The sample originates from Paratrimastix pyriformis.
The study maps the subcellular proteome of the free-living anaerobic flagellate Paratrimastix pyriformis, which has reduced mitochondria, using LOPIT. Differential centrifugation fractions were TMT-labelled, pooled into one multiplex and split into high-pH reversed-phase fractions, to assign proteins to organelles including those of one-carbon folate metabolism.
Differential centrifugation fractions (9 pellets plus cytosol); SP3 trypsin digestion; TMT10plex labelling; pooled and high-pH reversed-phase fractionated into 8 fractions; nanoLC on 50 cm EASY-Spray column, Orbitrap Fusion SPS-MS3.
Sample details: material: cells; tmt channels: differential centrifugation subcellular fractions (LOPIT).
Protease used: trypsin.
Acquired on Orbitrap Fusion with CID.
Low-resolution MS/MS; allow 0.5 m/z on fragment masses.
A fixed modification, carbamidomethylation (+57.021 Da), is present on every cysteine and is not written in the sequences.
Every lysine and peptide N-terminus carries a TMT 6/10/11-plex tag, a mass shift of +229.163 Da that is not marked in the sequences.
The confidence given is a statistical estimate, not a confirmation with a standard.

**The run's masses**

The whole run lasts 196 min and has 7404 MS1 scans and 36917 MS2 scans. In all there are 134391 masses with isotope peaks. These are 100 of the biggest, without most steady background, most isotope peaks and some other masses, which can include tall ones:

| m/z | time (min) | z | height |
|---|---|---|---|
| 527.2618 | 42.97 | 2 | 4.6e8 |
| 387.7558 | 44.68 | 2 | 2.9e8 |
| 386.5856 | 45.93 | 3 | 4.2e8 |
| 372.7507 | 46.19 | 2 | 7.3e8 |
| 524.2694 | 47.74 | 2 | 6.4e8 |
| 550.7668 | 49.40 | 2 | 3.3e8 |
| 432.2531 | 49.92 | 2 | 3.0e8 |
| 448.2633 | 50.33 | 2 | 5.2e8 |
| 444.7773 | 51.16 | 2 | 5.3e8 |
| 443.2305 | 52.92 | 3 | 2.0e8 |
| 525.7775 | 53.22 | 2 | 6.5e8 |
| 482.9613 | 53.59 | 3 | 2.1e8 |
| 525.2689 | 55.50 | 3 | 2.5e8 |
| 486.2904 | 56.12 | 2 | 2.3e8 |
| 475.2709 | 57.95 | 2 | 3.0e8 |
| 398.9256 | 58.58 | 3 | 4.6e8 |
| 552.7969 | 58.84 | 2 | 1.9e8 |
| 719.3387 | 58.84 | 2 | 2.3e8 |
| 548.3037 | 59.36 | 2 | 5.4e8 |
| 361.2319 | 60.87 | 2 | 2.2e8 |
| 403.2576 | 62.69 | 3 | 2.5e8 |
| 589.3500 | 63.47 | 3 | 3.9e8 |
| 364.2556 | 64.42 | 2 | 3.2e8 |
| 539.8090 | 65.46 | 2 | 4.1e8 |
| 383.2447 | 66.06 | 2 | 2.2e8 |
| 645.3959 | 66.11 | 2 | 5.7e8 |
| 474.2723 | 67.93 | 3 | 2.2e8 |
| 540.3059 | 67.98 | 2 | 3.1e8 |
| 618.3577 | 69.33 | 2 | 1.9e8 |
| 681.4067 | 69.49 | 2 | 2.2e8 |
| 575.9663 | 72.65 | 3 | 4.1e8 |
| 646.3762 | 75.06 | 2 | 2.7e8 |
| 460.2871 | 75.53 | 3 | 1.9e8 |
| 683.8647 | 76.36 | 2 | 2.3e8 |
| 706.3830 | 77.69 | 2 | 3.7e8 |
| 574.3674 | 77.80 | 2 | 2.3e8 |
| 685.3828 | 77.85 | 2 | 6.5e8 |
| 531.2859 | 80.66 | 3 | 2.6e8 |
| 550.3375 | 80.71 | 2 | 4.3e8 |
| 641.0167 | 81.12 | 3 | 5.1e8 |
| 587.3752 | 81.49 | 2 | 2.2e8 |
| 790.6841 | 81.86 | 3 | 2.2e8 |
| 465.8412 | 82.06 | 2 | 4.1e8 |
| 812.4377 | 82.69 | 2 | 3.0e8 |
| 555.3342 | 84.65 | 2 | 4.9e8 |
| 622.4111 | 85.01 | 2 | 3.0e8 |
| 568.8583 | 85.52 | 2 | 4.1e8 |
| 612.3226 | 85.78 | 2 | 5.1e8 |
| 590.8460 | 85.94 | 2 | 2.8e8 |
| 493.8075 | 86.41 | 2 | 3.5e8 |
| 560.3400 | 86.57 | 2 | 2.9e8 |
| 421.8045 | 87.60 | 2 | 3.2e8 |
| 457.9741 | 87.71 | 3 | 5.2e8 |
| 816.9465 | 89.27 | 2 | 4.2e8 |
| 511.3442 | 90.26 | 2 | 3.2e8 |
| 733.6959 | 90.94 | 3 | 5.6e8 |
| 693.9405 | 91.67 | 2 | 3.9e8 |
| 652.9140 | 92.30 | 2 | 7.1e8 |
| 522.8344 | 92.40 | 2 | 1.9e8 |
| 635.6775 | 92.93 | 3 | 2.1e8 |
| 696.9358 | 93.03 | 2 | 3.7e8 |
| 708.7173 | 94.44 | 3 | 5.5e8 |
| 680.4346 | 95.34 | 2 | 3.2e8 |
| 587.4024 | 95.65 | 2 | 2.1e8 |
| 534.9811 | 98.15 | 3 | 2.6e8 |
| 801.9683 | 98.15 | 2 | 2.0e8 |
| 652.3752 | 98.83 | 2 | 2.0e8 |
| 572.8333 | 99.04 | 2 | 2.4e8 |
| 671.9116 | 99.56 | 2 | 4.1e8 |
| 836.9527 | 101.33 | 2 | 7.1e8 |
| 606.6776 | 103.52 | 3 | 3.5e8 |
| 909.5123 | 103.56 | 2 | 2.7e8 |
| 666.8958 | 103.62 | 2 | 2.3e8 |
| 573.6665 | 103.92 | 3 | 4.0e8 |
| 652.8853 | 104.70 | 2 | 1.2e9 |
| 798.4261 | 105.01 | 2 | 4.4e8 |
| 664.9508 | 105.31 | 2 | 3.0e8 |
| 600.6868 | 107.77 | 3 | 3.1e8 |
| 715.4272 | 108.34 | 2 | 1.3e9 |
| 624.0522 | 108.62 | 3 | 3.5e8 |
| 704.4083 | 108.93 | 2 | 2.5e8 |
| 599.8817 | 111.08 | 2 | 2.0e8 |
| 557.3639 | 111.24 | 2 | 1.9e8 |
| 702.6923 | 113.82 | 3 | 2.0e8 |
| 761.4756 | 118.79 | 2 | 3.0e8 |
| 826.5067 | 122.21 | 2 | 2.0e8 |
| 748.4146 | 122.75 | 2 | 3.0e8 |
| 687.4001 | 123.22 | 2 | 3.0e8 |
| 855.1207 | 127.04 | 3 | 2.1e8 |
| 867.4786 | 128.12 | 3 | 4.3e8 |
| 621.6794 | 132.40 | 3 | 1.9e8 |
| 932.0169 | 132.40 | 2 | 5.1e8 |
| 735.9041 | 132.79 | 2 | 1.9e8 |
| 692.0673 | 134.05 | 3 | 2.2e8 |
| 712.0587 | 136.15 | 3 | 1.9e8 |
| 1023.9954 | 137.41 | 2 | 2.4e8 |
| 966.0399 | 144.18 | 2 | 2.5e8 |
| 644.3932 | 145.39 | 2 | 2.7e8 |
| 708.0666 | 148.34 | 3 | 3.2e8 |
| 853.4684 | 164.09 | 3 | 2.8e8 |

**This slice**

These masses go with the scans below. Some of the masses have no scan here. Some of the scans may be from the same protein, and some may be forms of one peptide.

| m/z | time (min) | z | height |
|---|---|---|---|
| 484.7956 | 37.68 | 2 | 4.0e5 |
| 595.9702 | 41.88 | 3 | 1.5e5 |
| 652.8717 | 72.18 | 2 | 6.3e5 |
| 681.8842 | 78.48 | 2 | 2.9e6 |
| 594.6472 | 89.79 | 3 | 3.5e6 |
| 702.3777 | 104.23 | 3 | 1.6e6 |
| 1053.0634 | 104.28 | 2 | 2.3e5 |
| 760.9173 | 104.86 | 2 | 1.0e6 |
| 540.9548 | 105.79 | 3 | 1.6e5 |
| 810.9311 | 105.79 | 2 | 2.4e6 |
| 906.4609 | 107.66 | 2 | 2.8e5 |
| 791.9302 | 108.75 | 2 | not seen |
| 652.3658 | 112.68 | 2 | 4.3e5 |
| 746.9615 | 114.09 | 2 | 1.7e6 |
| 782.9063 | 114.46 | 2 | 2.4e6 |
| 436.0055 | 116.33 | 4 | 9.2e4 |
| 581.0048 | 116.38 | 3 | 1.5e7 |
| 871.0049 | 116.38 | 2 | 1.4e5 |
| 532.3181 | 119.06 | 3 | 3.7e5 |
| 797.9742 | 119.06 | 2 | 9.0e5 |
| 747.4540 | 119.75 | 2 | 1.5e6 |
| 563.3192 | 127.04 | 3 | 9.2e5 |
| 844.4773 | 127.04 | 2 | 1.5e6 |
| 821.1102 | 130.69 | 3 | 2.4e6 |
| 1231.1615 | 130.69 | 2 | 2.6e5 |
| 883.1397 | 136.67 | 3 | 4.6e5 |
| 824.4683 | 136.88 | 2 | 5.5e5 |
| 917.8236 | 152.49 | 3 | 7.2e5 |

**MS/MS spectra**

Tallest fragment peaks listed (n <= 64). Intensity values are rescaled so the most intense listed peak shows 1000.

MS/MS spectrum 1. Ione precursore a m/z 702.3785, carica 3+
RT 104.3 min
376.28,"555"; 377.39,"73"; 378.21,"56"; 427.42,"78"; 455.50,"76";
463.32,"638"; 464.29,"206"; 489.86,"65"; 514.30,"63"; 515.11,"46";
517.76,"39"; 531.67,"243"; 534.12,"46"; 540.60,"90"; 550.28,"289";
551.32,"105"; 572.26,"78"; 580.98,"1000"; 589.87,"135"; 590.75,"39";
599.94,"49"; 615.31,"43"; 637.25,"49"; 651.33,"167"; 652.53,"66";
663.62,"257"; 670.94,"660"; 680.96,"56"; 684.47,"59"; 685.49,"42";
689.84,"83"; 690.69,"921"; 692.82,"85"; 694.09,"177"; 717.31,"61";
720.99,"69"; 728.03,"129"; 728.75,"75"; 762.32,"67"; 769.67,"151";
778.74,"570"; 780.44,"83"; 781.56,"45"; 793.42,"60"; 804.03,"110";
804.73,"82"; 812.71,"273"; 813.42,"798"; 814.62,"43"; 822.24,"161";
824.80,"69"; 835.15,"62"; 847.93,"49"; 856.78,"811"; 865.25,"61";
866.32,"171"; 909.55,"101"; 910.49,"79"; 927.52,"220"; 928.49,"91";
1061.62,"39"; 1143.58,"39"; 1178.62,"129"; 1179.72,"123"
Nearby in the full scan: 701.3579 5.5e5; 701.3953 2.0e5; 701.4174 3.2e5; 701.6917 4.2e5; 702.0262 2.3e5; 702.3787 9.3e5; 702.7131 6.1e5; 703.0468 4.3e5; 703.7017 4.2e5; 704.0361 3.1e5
Putative IDs:
1. YAETVNATVFETSSK, probability 99%
Assigned peaks: [(376.28, "y1"), (463.32, "y2"), (550.28, "y3"), (651.33, "y4"), (780.44, "y5"), (927.52, "y6"), (599.94, "y9²⁺"), (793.42, "b5"), (489.86, "b7²⁺"), (540.60, "b8²⁺"), (1178.62, "b9"), (589.87, "b9²⁺"), (663.62, "b10²⁺"), (728.03, "b11²⁺"), (778.74, "b12²⁺"), (822.24, "b13²⁺"), (762.32, "y5-H2O"), (909.55, "y6-H2O"), (1061.62, "b8-H2O"), (580.98, "b9-H2O²⁺"), (769.67, "b12-H2O²⁺"), (856.78, "y14²⁺ or b14-H2O²⁺"), (377.39, "y1 iso1"), (551.32, "y3 iso1"), (781.56, "y5 iso1"), (928.49, "y6 iso1")]

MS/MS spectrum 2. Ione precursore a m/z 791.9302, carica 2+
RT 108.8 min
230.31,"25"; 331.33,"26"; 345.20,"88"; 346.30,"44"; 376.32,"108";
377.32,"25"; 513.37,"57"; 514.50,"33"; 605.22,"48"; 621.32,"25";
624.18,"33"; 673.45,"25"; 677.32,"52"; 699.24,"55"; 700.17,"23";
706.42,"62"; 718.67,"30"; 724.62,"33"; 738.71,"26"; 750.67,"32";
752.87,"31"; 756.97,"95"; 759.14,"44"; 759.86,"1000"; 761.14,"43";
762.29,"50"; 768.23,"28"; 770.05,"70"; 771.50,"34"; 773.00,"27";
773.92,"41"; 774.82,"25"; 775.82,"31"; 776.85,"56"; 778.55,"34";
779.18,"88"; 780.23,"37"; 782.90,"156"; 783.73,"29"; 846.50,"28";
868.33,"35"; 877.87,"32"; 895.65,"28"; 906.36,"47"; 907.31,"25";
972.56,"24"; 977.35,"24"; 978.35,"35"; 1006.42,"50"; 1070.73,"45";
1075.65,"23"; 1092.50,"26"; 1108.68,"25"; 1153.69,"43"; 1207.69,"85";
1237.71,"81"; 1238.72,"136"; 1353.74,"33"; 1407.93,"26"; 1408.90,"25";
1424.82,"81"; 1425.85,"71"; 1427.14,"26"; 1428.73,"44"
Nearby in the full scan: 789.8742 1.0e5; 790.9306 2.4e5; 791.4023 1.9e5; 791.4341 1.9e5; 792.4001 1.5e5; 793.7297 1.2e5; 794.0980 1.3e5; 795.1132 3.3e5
Putative IDs:
1. TVFEAEWDK, probability 90%
Assigned peaks: [(376.32, "y1"), (677.32, "y3"), (1006.42, "y6"), (1153.69, "y7"), (331.33, "b1"), (706.42, "b4"), (906.36, "b6"), (1092.50, "b7"), (1207.69, "b8"), (782.90, "precursor-H2O²⁺"), (377.32, "y1 iso1"), (907.31, "b6 iso1")]

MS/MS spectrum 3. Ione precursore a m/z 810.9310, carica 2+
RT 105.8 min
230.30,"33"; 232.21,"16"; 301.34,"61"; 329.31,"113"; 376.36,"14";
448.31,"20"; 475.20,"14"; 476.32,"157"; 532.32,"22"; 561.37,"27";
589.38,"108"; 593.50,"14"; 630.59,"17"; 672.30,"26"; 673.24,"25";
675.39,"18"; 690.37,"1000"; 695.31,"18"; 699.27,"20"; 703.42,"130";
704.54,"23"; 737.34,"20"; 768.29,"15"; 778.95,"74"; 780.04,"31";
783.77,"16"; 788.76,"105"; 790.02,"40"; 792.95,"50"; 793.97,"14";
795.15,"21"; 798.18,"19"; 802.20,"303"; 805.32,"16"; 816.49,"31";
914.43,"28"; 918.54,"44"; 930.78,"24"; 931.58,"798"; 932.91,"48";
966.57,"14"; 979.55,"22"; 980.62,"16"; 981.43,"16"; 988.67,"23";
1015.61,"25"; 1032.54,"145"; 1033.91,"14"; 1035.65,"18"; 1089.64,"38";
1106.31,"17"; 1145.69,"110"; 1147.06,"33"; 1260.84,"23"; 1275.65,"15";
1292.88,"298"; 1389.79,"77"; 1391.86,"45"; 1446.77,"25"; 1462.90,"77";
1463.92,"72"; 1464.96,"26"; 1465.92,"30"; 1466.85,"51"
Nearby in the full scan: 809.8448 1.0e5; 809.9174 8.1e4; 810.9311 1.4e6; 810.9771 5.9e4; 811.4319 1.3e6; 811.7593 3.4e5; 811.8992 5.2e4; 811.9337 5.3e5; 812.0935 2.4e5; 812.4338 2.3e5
Putative IDs:
1. VFINLDGTGNEGR, probability 99%
Assigned peaks: [(232.21, "y2"), (532.32, "y5"), (690.37, "y7"), (918.54, "y9"), (1032.54, "y10"), (1145.69, "y11"), (329.31, "b1"), (476.32, "b2"), (589.38, "b3"), (703.42, "b4"), (816.49, "b5"), (931.58, "b6"), (988.67, "b7"), (1089.64, "b8"), (1260.84, "b10"), (1389.79, "b11"), (1446.77, "b12"), (672.30, "y7-H2O"), (1015.61, "y10-NH3"), (301.34, "a1"), (448.31, "a2"), (561.37, "a3"), (788.76, "a5"), (802.20, "precursor-H2O²⁺"), (704.54, "b4 iso1")]

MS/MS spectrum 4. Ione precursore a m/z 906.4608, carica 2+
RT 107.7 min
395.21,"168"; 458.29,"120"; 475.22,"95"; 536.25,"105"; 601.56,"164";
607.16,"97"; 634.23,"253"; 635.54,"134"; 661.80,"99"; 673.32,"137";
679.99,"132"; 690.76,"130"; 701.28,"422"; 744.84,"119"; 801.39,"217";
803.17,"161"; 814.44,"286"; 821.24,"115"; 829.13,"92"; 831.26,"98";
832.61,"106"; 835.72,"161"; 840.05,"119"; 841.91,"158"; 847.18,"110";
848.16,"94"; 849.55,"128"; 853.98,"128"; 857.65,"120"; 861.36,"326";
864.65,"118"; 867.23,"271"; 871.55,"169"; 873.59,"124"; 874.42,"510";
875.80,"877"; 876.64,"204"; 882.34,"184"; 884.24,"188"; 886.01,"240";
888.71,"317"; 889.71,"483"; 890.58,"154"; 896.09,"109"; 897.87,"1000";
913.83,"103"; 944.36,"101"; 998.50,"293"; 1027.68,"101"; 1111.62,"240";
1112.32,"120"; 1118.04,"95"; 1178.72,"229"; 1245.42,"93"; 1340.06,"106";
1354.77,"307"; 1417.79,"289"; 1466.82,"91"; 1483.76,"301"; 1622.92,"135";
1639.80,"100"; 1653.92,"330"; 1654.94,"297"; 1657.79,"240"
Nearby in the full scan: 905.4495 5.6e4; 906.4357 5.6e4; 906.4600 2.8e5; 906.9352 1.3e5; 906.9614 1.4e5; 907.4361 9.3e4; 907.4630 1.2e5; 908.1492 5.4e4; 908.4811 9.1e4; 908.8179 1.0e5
Putative IDs:
1. VENELVNNFEGYR, probability 99%
Assigned peaks: [(395.21, "y3"), (998.50, "y8"), (1111.62, "y9"), (1354.77, "y11"), (1483.76, "y12"), (458.29, "b2"), (701.28, "b4"), (814.44, "b5"), (1027.68, "b7"), (1417.79, "b10"), (897.87, "precursor-H2O²⁺")]

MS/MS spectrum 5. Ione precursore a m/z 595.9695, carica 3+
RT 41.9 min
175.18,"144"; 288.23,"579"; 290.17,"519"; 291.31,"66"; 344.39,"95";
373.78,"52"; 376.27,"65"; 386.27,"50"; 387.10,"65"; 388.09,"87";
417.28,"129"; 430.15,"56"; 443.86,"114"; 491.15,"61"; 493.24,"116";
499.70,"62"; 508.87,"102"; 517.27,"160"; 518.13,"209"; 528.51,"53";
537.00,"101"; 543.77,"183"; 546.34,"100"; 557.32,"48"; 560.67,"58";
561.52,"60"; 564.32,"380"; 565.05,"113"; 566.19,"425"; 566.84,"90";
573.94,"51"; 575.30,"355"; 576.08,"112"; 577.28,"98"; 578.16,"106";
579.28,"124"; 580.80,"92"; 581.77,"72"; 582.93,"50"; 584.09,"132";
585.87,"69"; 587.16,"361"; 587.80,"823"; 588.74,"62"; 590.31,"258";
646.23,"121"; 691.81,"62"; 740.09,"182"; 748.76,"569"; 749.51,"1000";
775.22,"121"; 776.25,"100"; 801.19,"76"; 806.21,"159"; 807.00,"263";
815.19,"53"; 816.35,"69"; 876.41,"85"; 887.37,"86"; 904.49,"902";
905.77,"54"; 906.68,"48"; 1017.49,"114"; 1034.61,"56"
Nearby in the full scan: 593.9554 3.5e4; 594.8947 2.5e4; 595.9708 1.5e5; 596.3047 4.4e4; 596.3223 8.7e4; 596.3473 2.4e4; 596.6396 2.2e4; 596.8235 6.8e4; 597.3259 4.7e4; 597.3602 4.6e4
Putative IDs:
1. REEELVSHTADDR, probability 55%
Assigned peaks: [(175.18, "y1"), (290.17, "y2"), (801.19, "y7"), (386.27, "b1"), (443.86, "b5²⁺"), (493.24, "b6²⁺"), (537.00, "b7²⁺"), (748.76, "b11²⁺"), (806.21, "b12²⁺"), (388.09, "y3-NH3"), (740.09, "b11-H2O²⁺"), (590.31, "precursor-H2O³⁺")]

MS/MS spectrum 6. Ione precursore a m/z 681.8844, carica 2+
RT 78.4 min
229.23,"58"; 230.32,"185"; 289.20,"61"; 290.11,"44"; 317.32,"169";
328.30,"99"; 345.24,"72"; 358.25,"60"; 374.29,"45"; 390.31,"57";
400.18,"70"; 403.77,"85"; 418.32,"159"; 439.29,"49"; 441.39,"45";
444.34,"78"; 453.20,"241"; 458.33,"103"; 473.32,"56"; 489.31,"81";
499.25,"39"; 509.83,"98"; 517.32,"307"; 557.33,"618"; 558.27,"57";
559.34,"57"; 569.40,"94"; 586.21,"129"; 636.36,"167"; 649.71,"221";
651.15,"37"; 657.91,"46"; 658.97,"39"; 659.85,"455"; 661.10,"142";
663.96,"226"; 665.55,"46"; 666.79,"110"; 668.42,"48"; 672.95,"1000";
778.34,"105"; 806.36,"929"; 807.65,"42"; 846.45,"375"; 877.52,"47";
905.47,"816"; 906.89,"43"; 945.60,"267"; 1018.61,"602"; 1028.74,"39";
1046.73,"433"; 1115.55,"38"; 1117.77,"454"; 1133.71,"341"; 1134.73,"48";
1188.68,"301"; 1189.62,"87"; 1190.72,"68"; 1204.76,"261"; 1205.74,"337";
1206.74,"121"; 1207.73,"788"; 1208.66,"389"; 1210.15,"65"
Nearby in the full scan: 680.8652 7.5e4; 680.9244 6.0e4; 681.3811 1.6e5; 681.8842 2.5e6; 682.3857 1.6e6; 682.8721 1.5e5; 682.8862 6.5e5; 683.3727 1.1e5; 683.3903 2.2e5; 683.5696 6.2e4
Putative IDs:
1. STVCEVIVAR, probability 99%
Assigned peaks: [(345.24, "y3"), (458.33, "y4"), (557.33, "y5"), (846.45, "y7"), (945.60, "y8"), (473.32, "y8²⁺"), (1046.73, "y9"), (317.32, "b1"), (418.32, "b2"), (517.32, "b3"), (806.36, "b5"), (905.47, "b6"), (1018.61, "b7"), (1117.77, "b8"), (1188.68, "b9"), (229.23, "y2-NH3"), (328.30, "y3-NH3"), (441.39, "y4-NH3"), (668.42, "y6-H2O"), (1028.74, "y9-H2O"), (400.18, "b2-H2O"), (499.25, "b3-H2O"), (289.20, "a1"), (390.31, "a2"), (489.31, "a3"), (877.52, "a6"), (672.95, "precursor-H2O²⁺"), (558.27, "y5 iso1"), (1189.62, "b9 iso1")]

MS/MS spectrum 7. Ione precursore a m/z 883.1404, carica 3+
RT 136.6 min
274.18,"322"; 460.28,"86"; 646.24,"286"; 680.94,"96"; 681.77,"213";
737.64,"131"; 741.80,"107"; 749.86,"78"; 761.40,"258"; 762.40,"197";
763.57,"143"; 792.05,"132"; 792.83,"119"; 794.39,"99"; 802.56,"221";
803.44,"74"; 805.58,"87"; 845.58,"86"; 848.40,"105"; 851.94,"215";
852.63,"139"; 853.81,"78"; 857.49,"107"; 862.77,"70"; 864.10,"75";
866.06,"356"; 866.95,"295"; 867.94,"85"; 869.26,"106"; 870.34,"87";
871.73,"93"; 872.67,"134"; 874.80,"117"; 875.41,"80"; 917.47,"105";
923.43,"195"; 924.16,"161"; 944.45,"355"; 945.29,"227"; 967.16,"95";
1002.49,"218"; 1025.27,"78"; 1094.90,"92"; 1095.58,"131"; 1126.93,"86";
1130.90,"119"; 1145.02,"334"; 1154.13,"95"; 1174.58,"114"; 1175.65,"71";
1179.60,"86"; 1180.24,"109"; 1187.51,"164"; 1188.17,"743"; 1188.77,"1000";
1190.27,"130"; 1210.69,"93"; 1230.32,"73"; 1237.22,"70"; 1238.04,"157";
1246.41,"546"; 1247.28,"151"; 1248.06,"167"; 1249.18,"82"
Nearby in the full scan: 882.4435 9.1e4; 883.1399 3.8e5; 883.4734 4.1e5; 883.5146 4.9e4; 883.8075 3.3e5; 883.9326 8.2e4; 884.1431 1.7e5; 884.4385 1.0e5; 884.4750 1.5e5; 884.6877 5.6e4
Putative IDs:
1. MVADDIKEIEELSQQADVR, probability 85%
Assigned peaks: [(274.18, "y2"), (1174.58, "y10"), (944.45, "y14²⁺"), (646.24, "b4"), (761.40, "b5"), (680.94, "b8²⁺"), (737.64, "b9²⁺"), (923.43, "b12²⁺"), (1187.51, "b17²⁺"), (1237.22, "b18²⁺"), (460.28, "y4 or b2"), (1094.90, "y17²⁺ or b15²⁺"), (1175.65, "y10 iso1")]

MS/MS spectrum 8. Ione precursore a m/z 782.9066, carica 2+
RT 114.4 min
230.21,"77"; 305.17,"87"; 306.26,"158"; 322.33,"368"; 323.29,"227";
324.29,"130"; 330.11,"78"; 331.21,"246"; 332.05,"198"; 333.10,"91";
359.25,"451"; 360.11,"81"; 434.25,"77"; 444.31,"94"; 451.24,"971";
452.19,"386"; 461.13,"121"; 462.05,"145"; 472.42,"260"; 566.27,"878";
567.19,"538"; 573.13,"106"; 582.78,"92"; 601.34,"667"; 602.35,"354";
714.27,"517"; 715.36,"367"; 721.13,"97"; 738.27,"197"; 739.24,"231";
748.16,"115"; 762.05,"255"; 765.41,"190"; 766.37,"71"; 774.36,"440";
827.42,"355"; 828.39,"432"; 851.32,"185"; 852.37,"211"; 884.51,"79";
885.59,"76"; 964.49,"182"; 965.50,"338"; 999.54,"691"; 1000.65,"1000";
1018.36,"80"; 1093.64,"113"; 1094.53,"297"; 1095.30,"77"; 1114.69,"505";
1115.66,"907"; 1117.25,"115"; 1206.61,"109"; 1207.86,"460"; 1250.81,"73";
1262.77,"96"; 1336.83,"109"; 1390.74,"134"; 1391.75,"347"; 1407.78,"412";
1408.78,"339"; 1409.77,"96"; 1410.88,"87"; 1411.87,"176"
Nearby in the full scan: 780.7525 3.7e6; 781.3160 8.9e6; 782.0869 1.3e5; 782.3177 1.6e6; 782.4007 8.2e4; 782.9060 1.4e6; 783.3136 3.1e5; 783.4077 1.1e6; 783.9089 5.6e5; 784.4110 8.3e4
Putative IDs:
1. EIEIIGDDFER, probability 99%
Assigned peaks: [(451.24, "y3"), (566.27, "y4"), (738.27, "y6"), (851.32, "y7"), (964.49, "y8"), (1093.64, "y9"), (1206.61, "y10"), (359.25, "b1"), (472.42, "b2"), (601.34, "b3"), (827.42, "b5"), (884.51, "b6"), (999.54, "b7"), (1114.69, "b8"), (1390.74, "b10"), (434.25, "y3-NH3"), (331.21, "a1"), (444.31, "a2"), (360.11, "b1 iso1"), (452.19, "y3 iso1")]

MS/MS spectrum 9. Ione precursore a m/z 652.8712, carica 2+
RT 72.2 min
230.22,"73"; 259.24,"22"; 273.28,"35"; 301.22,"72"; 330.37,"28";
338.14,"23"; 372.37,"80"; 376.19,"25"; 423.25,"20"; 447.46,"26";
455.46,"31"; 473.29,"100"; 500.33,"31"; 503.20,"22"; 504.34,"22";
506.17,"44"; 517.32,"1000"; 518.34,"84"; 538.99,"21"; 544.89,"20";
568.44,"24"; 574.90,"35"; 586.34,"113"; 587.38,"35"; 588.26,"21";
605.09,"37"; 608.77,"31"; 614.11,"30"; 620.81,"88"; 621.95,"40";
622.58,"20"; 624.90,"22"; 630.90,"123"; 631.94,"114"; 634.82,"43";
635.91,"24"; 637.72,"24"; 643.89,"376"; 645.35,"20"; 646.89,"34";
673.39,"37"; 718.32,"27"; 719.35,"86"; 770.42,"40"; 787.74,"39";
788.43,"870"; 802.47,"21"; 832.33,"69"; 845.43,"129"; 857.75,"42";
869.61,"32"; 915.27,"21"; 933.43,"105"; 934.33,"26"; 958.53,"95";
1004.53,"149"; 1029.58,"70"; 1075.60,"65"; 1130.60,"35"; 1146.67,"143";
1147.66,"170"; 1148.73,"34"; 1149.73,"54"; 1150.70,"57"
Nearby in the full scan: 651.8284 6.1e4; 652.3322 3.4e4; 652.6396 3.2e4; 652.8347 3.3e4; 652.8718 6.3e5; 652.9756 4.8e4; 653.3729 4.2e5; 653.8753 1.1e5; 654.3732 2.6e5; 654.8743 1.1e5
Putative IDs:
1. AATLSDGLATR, probability 99%
Assigned peaks: [(517.32, "y5"), (719.35, "y7"), (933.43, "y9"), (1004.53, "y10"), (301.22, "b1"), (372.37, "b2"), (473.29, "b3"), (586.34, "b4"), (673.39, "b5"), (788.43, "b6"), (845.43, "b7"), (958.53, "b8"), (1029.58, "b9"), (1130.60, "b10"), (500.33, "y5-NH3"), (568.44, "b4-H2O"), (770.42, "b6-H2O"), (273.28, "a1"), (643.89, "precursor-H2O²⁺"), (518.34, "y5 iso1"), (587.38, "b4 iso1"), (934.33, "y9 iso1")]

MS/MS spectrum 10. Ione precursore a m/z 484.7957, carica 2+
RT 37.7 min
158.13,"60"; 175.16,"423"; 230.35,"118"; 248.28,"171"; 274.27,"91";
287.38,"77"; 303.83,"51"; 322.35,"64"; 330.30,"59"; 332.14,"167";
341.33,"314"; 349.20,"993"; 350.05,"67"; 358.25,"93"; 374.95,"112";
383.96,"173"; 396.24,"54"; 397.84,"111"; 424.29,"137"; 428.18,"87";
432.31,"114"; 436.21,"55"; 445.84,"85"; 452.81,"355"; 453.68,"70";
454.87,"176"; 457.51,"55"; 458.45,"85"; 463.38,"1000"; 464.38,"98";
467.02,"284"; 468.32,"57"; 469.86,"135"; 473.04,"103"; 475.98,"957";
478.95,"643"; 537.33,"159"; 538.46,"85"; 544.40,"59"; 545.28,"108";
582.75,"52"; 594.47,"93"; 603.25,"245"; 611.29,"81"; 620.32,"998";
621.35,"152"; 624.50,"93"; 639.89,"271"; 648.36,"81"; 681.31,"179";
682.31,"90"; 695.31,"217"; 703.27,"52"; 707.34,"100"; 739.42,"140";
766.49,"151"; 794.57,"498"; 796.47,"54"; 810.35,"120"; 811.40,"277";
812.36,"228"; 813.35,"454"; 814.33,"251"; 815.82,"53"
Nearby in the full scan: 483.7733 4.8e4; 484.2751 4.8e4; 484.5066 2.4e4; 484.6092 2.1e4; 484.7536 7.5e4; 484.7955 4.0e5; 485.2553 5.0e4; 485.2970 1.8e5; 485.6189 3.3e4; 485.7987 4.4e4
Putative IDs:
1. GHLGTVR, probability 90%
2. GHLSGLR, probability 5%
Assigned peaks for the leading candidate: [(175.16, "y1"), (274.27, "y2"), (432.31, "y4"), (545.28, "y5"), (287.38, "b1"), (424.29, "b2"), (537.33, "b3"), (594.47, "b4"), (695.31, "b5"), (794.57, "b6"), (158.13, "y1-NH3"), (358.25, "y3-NH3"), (396.24, "a2"), (475.98, "precursor-H2O²⁺")]

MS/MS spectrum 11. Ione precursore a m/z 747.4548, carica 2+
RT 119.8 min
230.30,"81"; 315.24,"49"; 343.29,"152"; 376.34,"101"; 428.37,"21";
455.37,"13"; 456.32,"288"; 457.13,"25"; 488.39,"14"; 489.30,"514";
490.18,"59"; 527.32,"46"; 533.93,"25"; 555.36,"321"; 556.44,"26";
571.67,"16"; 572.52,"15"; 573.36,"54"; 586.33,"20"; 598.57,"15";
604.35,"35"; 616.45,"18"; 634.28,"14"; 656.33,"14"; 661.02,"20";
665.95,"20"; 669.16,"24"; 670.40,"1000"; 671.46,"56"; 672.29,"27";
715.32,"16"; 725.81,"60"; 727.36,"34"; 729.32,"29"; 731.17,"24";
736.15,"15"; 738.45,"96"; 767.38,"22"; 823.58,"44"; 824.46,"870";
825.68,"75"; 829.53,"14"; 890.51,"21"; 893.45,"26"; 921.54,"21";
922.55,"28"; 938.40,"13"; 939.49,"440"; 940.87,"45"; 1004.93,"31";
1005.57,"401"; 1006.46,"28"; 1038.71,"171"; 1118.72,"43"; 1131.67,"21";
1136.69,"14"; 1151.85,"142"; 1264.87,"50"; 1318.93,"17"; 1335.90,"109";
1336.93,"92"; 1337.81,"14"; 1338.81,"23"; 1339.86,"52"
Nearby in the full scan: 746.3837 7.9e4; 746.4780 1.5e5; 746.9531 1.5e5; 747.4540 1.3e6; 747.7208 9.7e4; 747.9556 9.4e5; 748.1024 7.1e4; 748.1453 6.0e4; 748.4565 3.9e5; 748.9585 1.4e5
Putative IDs:
1. LLVN[Deamidated]GYDLK, probability 99%
Assigned peaks: [(376.34, "y1"), (489.30, "y2"), (604.35, "y3"), (767.38, "y4"), (824.46, "y5"), (939.49, "y6"), (1038.71, "y7"), (343.29, "b1"), (456.32, "b2"), (555.36, "b3"), (670.40, "b4"), (727.36, "b5"), (890.51, "b6"), (1005.57, "b7"), (1118.72, "b8"), (921.54, "y6-H2O"), (922.55, "y6-NH3"), (315.24, "a1"), (428.37, "a2"), (527.32, "a3"), (738.45, "precursor-H2O²⁺"), (457.13, "b2 iso1"), (490.18, "y2 iso1"), (556.44, "b3 iso1"), (671.46, "b4 iso1"), (1006.46, "b7 iso1")]

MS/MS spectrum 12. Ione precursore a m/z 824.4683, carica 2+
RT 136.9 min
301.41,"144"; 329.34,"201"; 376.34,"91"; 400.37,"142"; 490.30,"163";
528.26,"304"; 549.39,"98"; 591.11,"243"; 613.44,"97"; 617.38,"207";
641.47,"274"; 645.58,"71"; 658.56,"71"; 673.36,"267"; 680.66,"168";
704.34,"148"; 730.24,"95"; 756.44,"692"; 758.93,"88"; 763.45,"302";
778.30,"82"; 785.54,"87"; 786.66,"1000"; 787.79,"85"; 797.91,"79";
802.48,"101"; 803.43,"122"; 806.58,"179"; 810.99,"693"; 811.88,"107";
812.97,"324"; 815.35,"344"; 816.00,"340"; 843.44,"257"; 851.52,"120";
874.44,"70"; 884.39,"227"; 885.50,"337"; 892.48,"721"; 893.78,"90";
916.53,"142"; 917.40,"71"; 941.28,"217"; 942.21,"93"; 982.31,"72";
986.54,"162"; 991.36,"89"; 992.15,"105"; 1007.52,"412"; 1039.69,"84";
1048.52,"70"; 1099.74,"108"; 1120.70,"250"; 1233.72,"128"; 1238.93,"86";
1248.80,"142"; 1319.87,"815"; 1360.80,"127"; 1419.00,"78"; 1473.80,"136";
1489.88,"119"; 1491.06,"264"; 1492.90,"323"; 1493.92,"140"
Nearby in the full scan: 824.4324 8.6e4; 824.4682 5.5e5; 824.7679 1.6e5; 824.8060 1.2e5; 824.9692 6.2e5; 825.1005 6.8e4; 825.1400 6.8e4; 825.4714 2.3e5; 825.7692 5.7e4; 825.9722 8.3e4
Putative IDs:
1. VAQLDETLNFLR, probability 99%
Assigned peaks: [(549.39, "y4"), (763.45, "y6"), (892.48, "y7"), (1007.52, "y8"), (1120.70, "y9"), (1248.80, "y10"), (1319.87, "y11"), (329.34, "b1"), (400.37, "b2"), (528.26, "b3"), (641.47, "b4"), (756.44, "b5"), (885.50, "b6"), (986.54, "b7"), (1099.74, "b8"), (1360.80, "b10"), (1473.80, "b11"), (645.58, "y5-NH3"), (874.44, "y7-H2O"), (613.44, "a4"), (815.35, "precursor-H2O²⁺")]

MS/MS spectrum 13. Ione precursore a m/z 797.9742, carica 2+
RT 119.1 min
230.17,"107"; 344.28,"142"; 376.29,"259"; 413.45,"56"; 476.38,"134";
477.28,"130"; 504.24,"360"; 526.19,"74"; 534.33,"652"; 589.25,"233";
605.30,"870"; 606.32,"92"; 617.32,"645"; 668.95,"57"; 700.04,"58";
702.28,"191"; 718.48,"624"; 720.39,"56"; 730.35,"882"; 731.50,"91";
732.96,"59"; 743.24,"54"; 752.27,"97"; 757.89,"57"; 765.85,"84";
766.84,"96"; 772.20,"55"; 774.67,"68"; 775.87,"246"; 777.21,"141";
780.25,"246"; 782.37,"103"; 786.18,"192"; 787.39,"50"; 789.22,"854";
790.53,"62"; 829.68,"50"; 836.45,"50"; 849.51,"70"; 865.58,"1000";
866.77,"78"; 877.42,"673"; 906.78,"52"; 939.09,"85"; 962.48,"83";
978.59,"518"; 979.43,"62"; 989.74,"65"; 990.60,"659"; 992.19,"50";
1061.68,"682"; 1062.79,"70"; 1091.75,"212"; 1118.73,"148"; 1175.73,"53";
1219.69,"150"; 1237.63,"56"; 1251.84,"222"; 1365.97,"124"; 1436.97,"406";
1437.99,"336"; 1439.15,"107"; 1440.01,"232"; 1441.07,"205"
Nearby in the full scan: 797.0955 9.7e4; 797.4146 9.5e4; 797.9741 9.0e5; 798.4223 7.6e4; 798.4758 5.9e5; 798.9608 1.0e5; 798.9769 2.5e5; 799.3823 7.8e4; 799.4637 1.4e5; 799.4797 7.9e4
Putative IDs:
1. NCLIFLAGTK, probability 99%
Assigned peaks: [(376.29, "y1"), (534.33, "y3"), (605.30, "y4"), (718.48, "y5"), (865.58, "y6"), (978.59, "y7"), (1091.75, "y8"), (1251.84, "y9"), (344.28, "b1"), (504.24, "b2"), (617.32, "b3"), (730.35, "b4"), (877.42, "b5"), (990.60, "b6"), (1061.68, "b7"), (1118.73, "b8"), (1219.69, "b9"), (476.38, "a2"), (589.25, "a3"), (849.51, "a5"), (789.22, "precursor-H2O²⁺"), (606.32, "y4 iso1"), (731.50, "b4 iso1"), (866.77, "y6 iso1"), (979.43, "y7 iso1"), (1062.79, "b7 iso1")]

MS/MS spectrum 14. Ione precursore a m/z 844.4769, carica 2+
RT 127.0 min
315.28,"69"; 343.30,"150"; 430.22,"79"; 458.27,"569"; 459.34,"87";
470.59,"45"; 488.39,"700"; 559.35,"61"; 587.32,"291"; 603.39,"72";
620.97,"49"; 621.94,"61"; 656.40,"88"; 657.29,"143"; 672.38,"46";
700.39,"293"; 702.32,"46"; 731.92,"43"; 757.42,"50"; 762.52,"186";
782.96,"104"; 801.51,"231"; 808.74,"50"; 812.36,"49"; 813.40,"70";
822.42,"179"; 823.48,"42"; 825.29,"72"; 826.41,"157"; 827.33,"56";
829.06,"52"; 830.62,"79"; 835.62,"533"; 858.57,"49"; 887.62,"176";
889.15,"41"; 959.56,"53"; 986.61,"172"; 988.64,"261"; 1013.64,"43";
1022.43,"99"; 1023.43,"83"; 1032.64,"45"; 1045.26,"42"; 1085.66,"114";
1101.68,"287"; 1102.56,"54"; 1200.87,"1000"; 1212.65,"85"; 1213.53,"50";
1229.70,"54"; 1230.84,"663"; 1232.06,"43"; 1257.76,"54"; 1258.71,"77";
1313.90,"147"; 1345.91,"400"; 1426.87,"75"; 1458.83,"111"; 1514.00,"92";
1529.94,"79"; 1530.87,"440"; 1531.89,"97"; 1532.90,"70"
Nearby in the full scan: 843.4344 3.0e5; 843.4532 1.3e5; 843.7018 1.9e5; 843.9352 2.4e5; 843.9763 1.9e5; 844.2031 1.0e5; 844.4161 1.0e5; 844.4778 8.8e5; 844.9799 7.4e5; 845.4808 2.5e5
Putative IDs:
1. IDELTGQVDLISR, probability 99%
Assigned peaks: [(488.39, "y4"), (603.39, "y5"), (702.32, "y6"), (887.62, "y8"), (988.64, "y9"), (1101.68, "y10"), (1230.84, "y11"), (1345.91, "y12"), (343.30, "b1"), (458.27, "b2"), (587.32, "b3"), (700.39, "b4"), (801.51, "b5"), (858.57, "b6"), (986.61, "b7"), (1085.66, "b8"), (1200.87, "b9"), (1313.90, "b10"), (1426.87, "b11"), (1514.00, "b12"), (813.40, "y7-NH3"), (1212.65, "y11-H2O"), (315.28, "a1"), (430.22, "a2"), (559.35, "a3"), (672.38, "a4"), (835.62, "precursor-H2O²⁺"), (459.34, "b2 iso1"), (1102.56, "y10 iso1"), (1213.53, "y11-H2O iso1")]

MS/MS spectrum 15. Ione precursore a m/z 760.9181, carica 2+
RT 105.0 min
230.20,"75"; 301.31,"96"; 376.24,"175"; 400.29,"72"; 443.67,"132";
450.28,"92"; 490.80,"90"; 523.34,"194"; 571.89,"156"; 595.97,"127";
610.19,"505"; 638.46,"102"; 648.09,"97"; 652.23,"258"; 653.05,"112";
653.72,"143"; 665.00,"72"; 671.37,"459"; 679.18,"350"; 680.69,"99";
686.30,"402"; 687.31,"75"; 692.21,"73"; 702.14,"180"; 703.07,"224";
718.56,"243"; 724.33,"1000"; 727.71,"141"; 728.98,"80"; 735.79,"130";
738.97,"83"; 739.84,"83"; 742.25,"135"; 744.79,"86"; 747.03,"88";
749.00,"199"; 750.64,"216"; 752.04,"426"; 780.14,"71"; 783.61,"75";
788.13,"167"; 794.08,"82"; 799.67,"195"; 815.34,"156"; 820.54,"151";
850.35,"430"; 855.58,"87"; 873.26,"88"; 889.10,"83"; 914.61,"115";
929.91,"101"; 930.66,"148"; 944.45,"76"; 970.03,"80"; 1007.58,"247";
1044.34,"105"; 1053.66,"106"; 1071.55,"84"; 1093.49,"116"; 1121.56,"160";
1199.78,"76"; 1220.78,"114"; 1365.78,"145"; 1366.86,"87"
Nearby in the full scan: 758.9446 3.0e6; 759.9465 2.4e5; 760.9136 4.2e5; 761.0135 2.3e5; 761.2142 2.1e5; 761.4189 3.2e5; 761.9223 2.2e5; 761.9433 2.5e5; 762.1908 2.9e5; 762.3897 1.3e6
Putative IDs:
1. AVGVDALSEGAFR, probability 99%
Assigned peaks: [(450.28, "y4"), (850.35, "y8"), (1121.56, "y11"), (1220.78, "y12"), (301.31, "b1"), (400.29, "b2"), (671.37, "b5"), (742.25, "b6"), (855.58, "b7"), (1071.55, "b9"), (1199.78, "b11"), (376.24, "y3-NH3"), (724.33, "b6-H2O"), (1053.66, "b9-H2O"), (752.04, "precursor-H2O²⁺")]

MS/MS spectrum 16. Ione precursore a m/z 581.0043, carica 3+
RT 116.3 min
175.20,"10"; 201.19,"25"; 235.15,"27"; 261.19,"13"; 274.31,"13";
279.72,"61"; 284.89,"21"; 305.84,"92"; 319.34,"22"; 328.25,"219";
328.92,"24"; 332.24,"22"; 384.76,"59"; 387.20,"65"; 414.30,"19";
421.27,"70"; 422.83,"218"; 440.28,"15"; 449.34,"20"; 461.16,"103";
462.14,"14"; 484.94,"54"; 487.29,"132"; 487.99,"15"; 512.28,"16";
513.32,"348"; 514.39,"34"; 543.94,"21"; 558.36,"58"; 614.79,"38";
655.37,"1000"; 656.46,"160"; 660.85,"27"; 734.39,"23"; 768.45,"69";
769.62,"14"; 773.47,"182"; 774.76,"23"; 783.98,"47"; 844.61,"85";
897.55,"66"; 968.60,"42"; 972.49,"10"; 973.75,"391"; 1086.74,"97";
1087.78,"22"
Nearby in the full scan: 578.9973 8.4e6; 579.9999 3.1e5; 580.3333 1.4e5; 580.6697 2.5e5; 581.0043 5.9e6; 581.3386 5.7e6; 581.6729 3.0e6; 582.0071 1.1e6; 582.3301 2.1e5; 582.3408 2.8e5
Putative IDs:
1. IAVPYAEIPHFVR, probability 99%
Assigned peaks: [(175.20, "y1"), (421.27, "y3"), (558.36, "y4"), (279.72, "y4²⁺"), (655.37, "y5"), (328.25, "y5²⁺"), (768.45, "y6"), (384.76, "y6²⁺"), (897.55, "y7"), (449.34, "y7²⁺"), (968.60, "y8"), (484.94, "y8²⁺"), (614.79, "y10²⁺"), (414.30, "b2"), (513.32, "b3"), (305.84, "b4²⁺"), (773.47, "b5"), (844.61, "b6"), (422.83, "b6²⁺"), (973.75, "b7"), (487.29, "b7²⁺"), (1086.74, "b8"), (543.94, "b8²⁺"), (660.85, "b10²⁺"), (734.39, "b11²⁺"), (783.98, "b12²⁺"), (461.16, "y12-H2O³⁺"), (514.39, "b3 iso1"), (656.46, "y5 iso1"), (769.62, "y6 iso1"), (1087.78, "b8 iso1")]

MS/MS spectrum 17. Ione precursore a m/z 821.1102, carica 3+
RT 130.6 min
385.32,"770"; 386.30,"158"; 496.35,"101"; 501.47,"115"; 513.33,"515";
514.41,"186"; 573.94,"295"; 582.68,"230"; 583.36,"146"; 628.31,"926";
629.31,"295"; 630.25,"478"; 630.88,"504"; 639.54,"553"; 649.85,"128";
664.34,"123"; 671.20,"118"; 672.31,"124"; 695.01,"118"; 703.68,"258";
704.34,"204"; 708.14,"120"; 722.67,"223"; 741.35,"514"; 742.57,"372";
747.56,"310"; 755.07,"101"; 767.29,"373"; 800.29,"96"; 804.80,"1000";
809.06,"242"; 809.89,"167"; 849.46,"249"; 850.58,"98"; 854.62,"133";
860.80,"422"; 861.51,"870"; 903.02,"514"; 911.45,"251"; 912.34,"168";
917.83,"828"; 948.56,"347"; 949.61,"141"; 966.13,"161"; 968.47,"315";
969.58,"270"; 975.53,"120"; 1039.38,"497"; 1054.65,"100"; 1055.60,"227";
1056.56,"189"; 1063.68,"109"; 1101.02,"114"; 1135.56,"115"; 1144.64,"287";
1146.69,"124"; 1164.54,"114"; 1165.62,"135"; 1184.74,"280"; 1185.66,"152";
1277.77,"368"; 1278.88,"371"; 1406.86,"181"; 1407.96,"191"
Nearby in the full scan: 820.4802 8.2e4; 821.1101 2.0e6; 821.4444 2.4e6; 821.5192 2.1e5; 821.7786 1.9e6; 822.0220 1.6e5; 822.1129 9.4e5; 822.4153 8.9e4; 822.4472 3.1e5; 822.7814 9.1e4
Putative IDs:
1. LASYGQVDTIESGGLLDQPIR, probability 99%
Assigned peaks: [(385.32, "y3"), (513.33, "y4"), (628.31, "y5"), (741.35, "y6"), (854.62, "y7"), (911.45, "y8"), (968.47, "y9"), (1055.60, "y10"), (1184.74, "y11"), (649.85, "y12²⁺"), (501.47, "b3"), (664.34, "b4"), (849.46, "b6"), (948.56, "b7"), (1063.68, "b8"), (1164.54, "b9"), (1277.77, "b10"), (639.54, "b10²⁺"), (1406.86, "b11"), (747.56, "b12²⁺"), (804.80, "b14²⁺"), (860.80, "b15²⁺"), (917.83, "b16²⁺"), (1039.38, "b18²⁺"), (496.35, "y4-NH3"), (1146.69, "b9-H2O"), (695.01, "b11-H2O²⁺"), (966.13, "b17-H2O²⁺"), (514.41, "y4 iso1"), (629.31, "y5 iso1"), (850.58, "b6 iso1"), (912.34, "y8 iso1"), (949.61, "b7 iso1"), (1056.56, "y10 iso1"), (1185.66, "y11 iso1"), (1278.88, "b10 iso1"), (1407.96, "b11 iso1")]

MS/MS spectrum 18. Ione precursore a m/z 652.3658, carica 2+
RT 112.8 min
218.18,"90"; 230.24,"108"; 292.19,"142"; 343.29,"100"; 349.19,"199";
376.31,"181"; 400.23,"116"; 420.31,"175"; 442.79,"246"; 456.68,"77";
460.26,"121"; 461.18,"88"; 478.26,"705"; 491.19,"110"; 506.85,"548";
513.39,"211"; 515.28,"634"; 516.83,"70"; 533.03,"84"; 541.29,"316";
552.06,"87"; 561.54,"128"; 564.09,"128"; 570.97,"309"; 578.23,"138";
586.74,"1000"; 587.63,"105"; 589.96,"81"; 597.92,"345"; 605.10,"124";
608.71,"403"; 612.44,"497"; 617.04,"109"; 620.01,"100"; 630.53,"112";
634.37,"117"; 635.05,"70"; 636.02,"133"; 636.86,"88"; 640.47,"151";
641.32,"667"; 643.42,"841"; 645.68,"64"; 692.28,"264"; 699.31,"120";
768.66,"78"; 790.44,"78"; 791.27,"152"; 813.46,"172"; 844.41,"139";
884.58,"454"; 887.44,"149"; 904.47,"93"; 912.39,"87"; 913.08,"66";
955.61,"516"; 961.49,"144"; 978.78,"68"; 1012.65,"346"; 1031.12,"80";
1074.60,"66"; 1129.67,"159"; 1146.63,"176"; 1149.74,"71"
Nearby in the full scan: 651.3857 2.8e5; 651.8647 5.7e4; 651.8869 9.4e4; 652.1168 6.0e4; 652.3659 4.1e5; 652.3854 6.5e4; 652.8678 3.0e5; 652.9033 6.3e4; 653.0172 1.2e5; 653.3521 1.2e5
Putative IDs:
1. AVIVSNAAGCL, probability 99%
Assigned peaks: [(292.19, "y2"), (349.19, "y3"), (420.31, "y4"), (491.19, "y5"), (692.28, "y7"), (791.27, "y8"), (904.47, "y9"), (400.23, "b2"), (513.39, "b3"), (612.44, "b4"), (813.46, "b6"), (884.58, "b7"), (955.61, "b8"), (1012.65, "b9"), (887.44, "y9-NH3"), (643.42, "precursor-H2O²⁺")]

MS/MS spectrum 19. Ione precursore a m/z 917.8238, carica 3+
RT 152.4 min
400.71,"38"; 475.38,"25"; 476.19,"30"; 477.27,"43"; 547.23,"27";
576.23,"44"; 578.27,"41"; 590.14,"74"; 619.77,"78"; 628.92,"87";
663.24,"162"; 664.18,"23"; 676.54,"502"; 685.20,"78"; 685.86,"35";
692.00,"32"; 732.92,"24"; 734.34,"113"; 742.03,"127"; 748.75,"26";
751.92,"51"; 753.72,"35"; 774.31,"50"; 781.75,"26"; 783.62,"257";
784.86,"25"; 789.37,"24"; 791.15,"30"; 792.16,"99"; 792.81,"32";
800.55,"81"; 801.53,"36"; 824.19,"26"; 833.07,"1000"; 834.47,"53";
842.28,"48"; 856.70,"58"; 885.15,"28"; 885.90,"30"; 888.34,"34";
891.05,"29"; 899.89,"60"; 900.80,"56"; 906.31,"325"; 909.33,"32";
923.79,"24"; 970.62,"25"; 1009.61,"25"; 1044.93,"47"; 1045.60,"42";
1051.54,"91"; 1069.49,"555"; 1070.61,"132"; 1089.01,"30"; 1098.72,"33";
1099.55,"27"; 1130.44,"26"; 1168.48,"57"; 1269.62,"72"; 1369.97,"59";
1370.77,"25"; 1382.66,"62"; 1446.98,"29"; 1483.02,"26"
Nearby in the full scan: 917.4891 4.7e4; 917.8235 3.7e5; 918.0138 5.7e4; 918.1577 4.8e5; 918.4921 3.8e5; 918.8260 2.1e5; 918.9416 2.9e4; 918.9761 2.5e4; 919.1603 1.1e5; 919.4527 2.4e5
Putative IDs:
1. FVNPLLGQGTILTVYN[Deamidated]GASTNDAR, probability 98%
Assigned peaks: [(475.38, "y4"), (576.23, "y5"), (663.24, "y6"), (734.34, "y7"), (906.31, "y9"), (1069.49, "y10"), (1168.48, "y11"), (1269.62, "y12"), (1382.66, "y13"), (692.00, "y13²⁺"), (476.19, "b2"), (800.55, "b5"), (970.62, "b7"), (1098.72, "b8"), (628.92, "b10²⁺"), (1369.97, "b11"), (1483.02, "b12"), (742.03, "b12²⁺"), (1009.61, "b17²⁺"), (774.31, "y8-NH3"), (888.34, "y9-H2O"), (1051.54, "y10-H2O"), (833.07, "b14-H2O²⁺"), (783.62, "b13-H2O²⁺ or b5-NH3"), (664.18, "y6 iso1"), (801.53, "b5 iso1"), (1070.61, "y10 iso1"), (1099.55, "b8 iso1")]

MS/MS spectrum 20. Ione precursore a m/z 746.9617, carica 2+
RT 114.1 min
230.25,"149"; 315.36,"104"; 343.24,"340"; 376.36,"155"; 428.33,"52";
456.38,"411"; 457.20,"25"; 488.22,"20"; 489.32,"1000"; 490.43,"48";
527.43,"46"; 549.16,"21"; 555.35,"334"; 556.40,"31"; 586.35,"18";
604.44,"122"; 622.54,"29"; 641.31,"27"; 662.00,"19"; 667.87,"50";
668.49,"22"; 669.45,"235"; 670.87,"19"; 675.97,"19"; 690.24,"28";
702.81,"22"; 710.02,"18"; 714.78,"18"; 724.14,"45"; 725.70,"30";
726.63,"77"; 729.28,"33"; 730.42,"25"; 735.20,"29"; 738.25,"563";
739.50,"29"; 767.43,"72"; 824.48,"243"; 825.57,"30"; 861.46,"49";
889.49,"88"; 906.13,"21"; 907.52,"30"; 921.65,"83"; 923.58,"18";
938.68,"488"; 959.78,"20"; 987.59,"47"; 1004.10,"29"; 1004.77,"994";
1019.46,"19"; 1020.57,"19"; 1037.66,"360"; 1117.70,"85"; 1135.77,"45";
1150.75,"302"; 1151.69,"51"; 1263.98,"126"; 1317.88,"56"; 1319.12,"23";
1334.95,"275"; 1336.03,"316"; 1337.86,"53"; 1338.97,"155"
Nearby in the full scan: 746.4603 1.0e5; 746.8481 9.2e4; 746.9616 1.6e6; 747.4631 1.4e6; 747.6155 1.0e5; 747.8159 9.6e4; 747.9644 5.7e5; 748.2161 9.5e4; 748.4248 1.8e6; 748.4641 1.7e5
Against scan 11, the neutral mass is about 0.99 Da lighter. Shared peaks include scan 11's b1, b2, b3, y1, y2, y3, y4 and y5.
Putative IDs:
1. LLVNGYDLK, probability 99%
Assigned peaks: [(376.36, "y1"), (489.32, "y2"), (604.44, "y3"), (767.43, "y4"), (824.48, "y5"), (938.68, "y6"), (1037.66, "y7"), (1150.75, "y8"), (343.24, "b1"), (456.38, "b2"), (555.35, "b3"), (669.45, "b4"), (726.63, "b5"), (889.49, "b6"), (1004.77, "b7"), (1117.70, "b8"), (921.65, "y6-NH3"), (987.59, "b7-NH3"), (315.36, "a1"), (428.33, "a2"), (527.43, "a3"), (738.25, "precursor-H2O²⁺"), (457.20, "b2 iso1"), (490.43, "y2 iso1"), (556.40, "b3 iso1"), (825.57, "y5 iso1"), (1151.69, "y8 iso1")]

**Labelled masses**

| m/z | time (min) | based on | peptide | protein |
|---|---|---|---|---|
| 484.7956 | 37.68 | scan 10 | GHLGTVR | POC1 centriolar protein A (A0ABQ8UD82) |
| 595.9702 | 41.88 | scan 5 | REEELVSHTADDR (uncertain) | Dynein regulatory complex protein 10 (A0ABQ8U687), if the peptide is right |
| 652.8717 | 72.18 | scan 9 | AATLSDGLATR | Uncharacterized protein (A0ABQ8UBZ2) |
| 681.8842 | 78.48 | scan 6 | STVCEVIVAR | Purine nucleoside phosphorylase (A0ABQ8UR69) |
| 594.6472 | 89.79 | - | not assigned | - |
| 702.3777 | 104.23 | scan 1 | YAETVNATVFETSSK | Ras-related protein Rab-24 (A0ABQ8U8H4) |
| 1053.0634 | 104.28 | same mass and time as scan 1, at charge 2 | YAETVNATVFETSSK | Ras-related protein Rab-24 (A0ABQ8U8H4) |
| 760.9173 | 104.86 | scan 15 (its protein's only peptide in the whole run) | AVGVDALSEGAFR | Uncharacterized protein (A0ABQ8UMM1) (rests on one peptide) |
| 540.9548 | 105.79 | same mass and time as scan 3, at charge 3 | VFINLDGTGNEGR | Vacuolar membrane protease (A0ABQ8U994) |
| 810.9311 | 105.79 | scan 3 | VFINLDGTGNEGR | Vacuolar membrane protease (A0ABQ8U994) |
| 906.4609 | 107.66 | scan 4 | VENELVNNFEGYR | Xenotropic and polytropic retrovirus receptor 1 (A0ABQ8UF22) |
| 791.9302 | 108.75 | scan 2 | TVFEAEWDK | Xenotropic and polytropic retrovirus receptor 1 (A0ABQ8UF22) |
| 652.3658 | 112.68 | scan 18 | AVIVSNAAGCL | Purine nucleoside phosphorylase (A0ABQ8UR69) |
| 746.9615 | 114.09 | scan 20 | LLVNGYDLK | Uncharacterized protein (A0ABQ8UBZ2) |
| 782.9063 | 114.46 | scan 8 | EIEIIGDDFER | Uncharacterized protein (A0ABQ8UFH6) |
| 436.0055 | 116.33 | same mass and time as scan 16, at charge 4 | IAVPYAEIPHFVR | Purine nucleoside phosphorylase (A0ABQ8UR69) |
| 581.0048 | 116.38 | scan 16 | IAVPYAEIPHFVR | Purine nucleoside phosphorylase (A0ABQ8UR69) |
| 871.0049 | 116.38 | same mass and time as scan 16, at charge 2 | IAVPYAEIPHFVR | Purine nucleoside phosphorylase (A0ABQ8UR69) |
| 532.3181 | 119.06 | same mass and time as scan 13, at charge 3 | NCLIFLAGTK | Ras-related protein Rab-24 (A0ABQ8U8H4) |
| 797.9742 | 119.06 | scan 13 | NCLIFLAGTK | Ras-related protein Rab-24 (A0ABQ8U8H4) |
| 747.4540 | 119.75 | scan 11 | LLVN[Deamidated]GYDLK | Uncharacterized protein (A0ABQ8UBZ2) |
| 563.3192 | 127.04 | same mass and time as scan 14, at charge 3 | IDELTGQVDLISR | POC1 centriolar protein A (A0ABQ8UD82) |
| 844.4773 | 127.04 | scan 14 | IDELTGQVDLISR | POC1 centriolar protein A (A0ABQ8UD82) |
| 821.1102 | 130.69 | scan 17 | LASYGQVDTIESGGLLDQPIR | Vacuolar membrane protease (A0ABQ8U994) |
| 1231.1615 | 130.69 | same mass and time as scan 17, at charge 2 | LASYGQVDTIESGGLLDQPIR | Vacuolar membrane protease (A0ABQ8U994) |
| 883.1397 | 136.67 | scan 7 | MVADDIKEIEELSQQADVR | Dynein regulatory complex protein 10 (A0ABQ8U687) |
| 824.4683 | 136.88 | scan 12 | VAQLDETLNFLR | Purine nucleoside phosphorylase (A0ABQ8UR69) |
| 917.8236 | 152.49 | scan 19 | FVNPLLGQGTILTVYN[Deamidated]GASTNDAR | Uncharacterized protein (A0ABQ8UBZ2) |

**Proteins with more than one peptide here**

- Scans 1 and 13: 2 peptides of Ras-related protein Rab-24 (PAPYR_10493, A0ABQ8U8H4). These scans cover residues 148-157 and 178-192 of its 238 residues.
- Scans 2 and 4: 2 peptides of Xenotropic and polytropic retrovirus receptor 1 (PAPYR_6566, A0ABQ8UF22). These scans cover residues 74-82 and 773-785 of its 900 residues.
- Scans 3 and 17: 2 peptides of Vacuolar membrane protease (PAPYR_10129, A0ABQ8U994). These scans cover residues 228-240 and 597-617 of its 984 residues.
- Scans 6, 12, 16 and 18: 4 peptides of Purine nucleoside phosphorylase (PAPYR_1748, A0ABQ8UR69). These scans cover residues 11-22, 51-63, 115-125 and 226-235 of its 291 residues.
- Scans 9, 11, 19 and 20: 3 peptides of Uncharacterized protein (PAPYR_7833, A0ABQ8UBZ2). These scans cover residues 71-94, 223-231 and 969-979 of its 1561 residues.
- Scans 10 and 14: 2 peptides of POC1 centriolar protein A (PAPYR_7400, A0ABQ8UD82). These scans cover residues 100-106 and 417-429 of its 484 residues.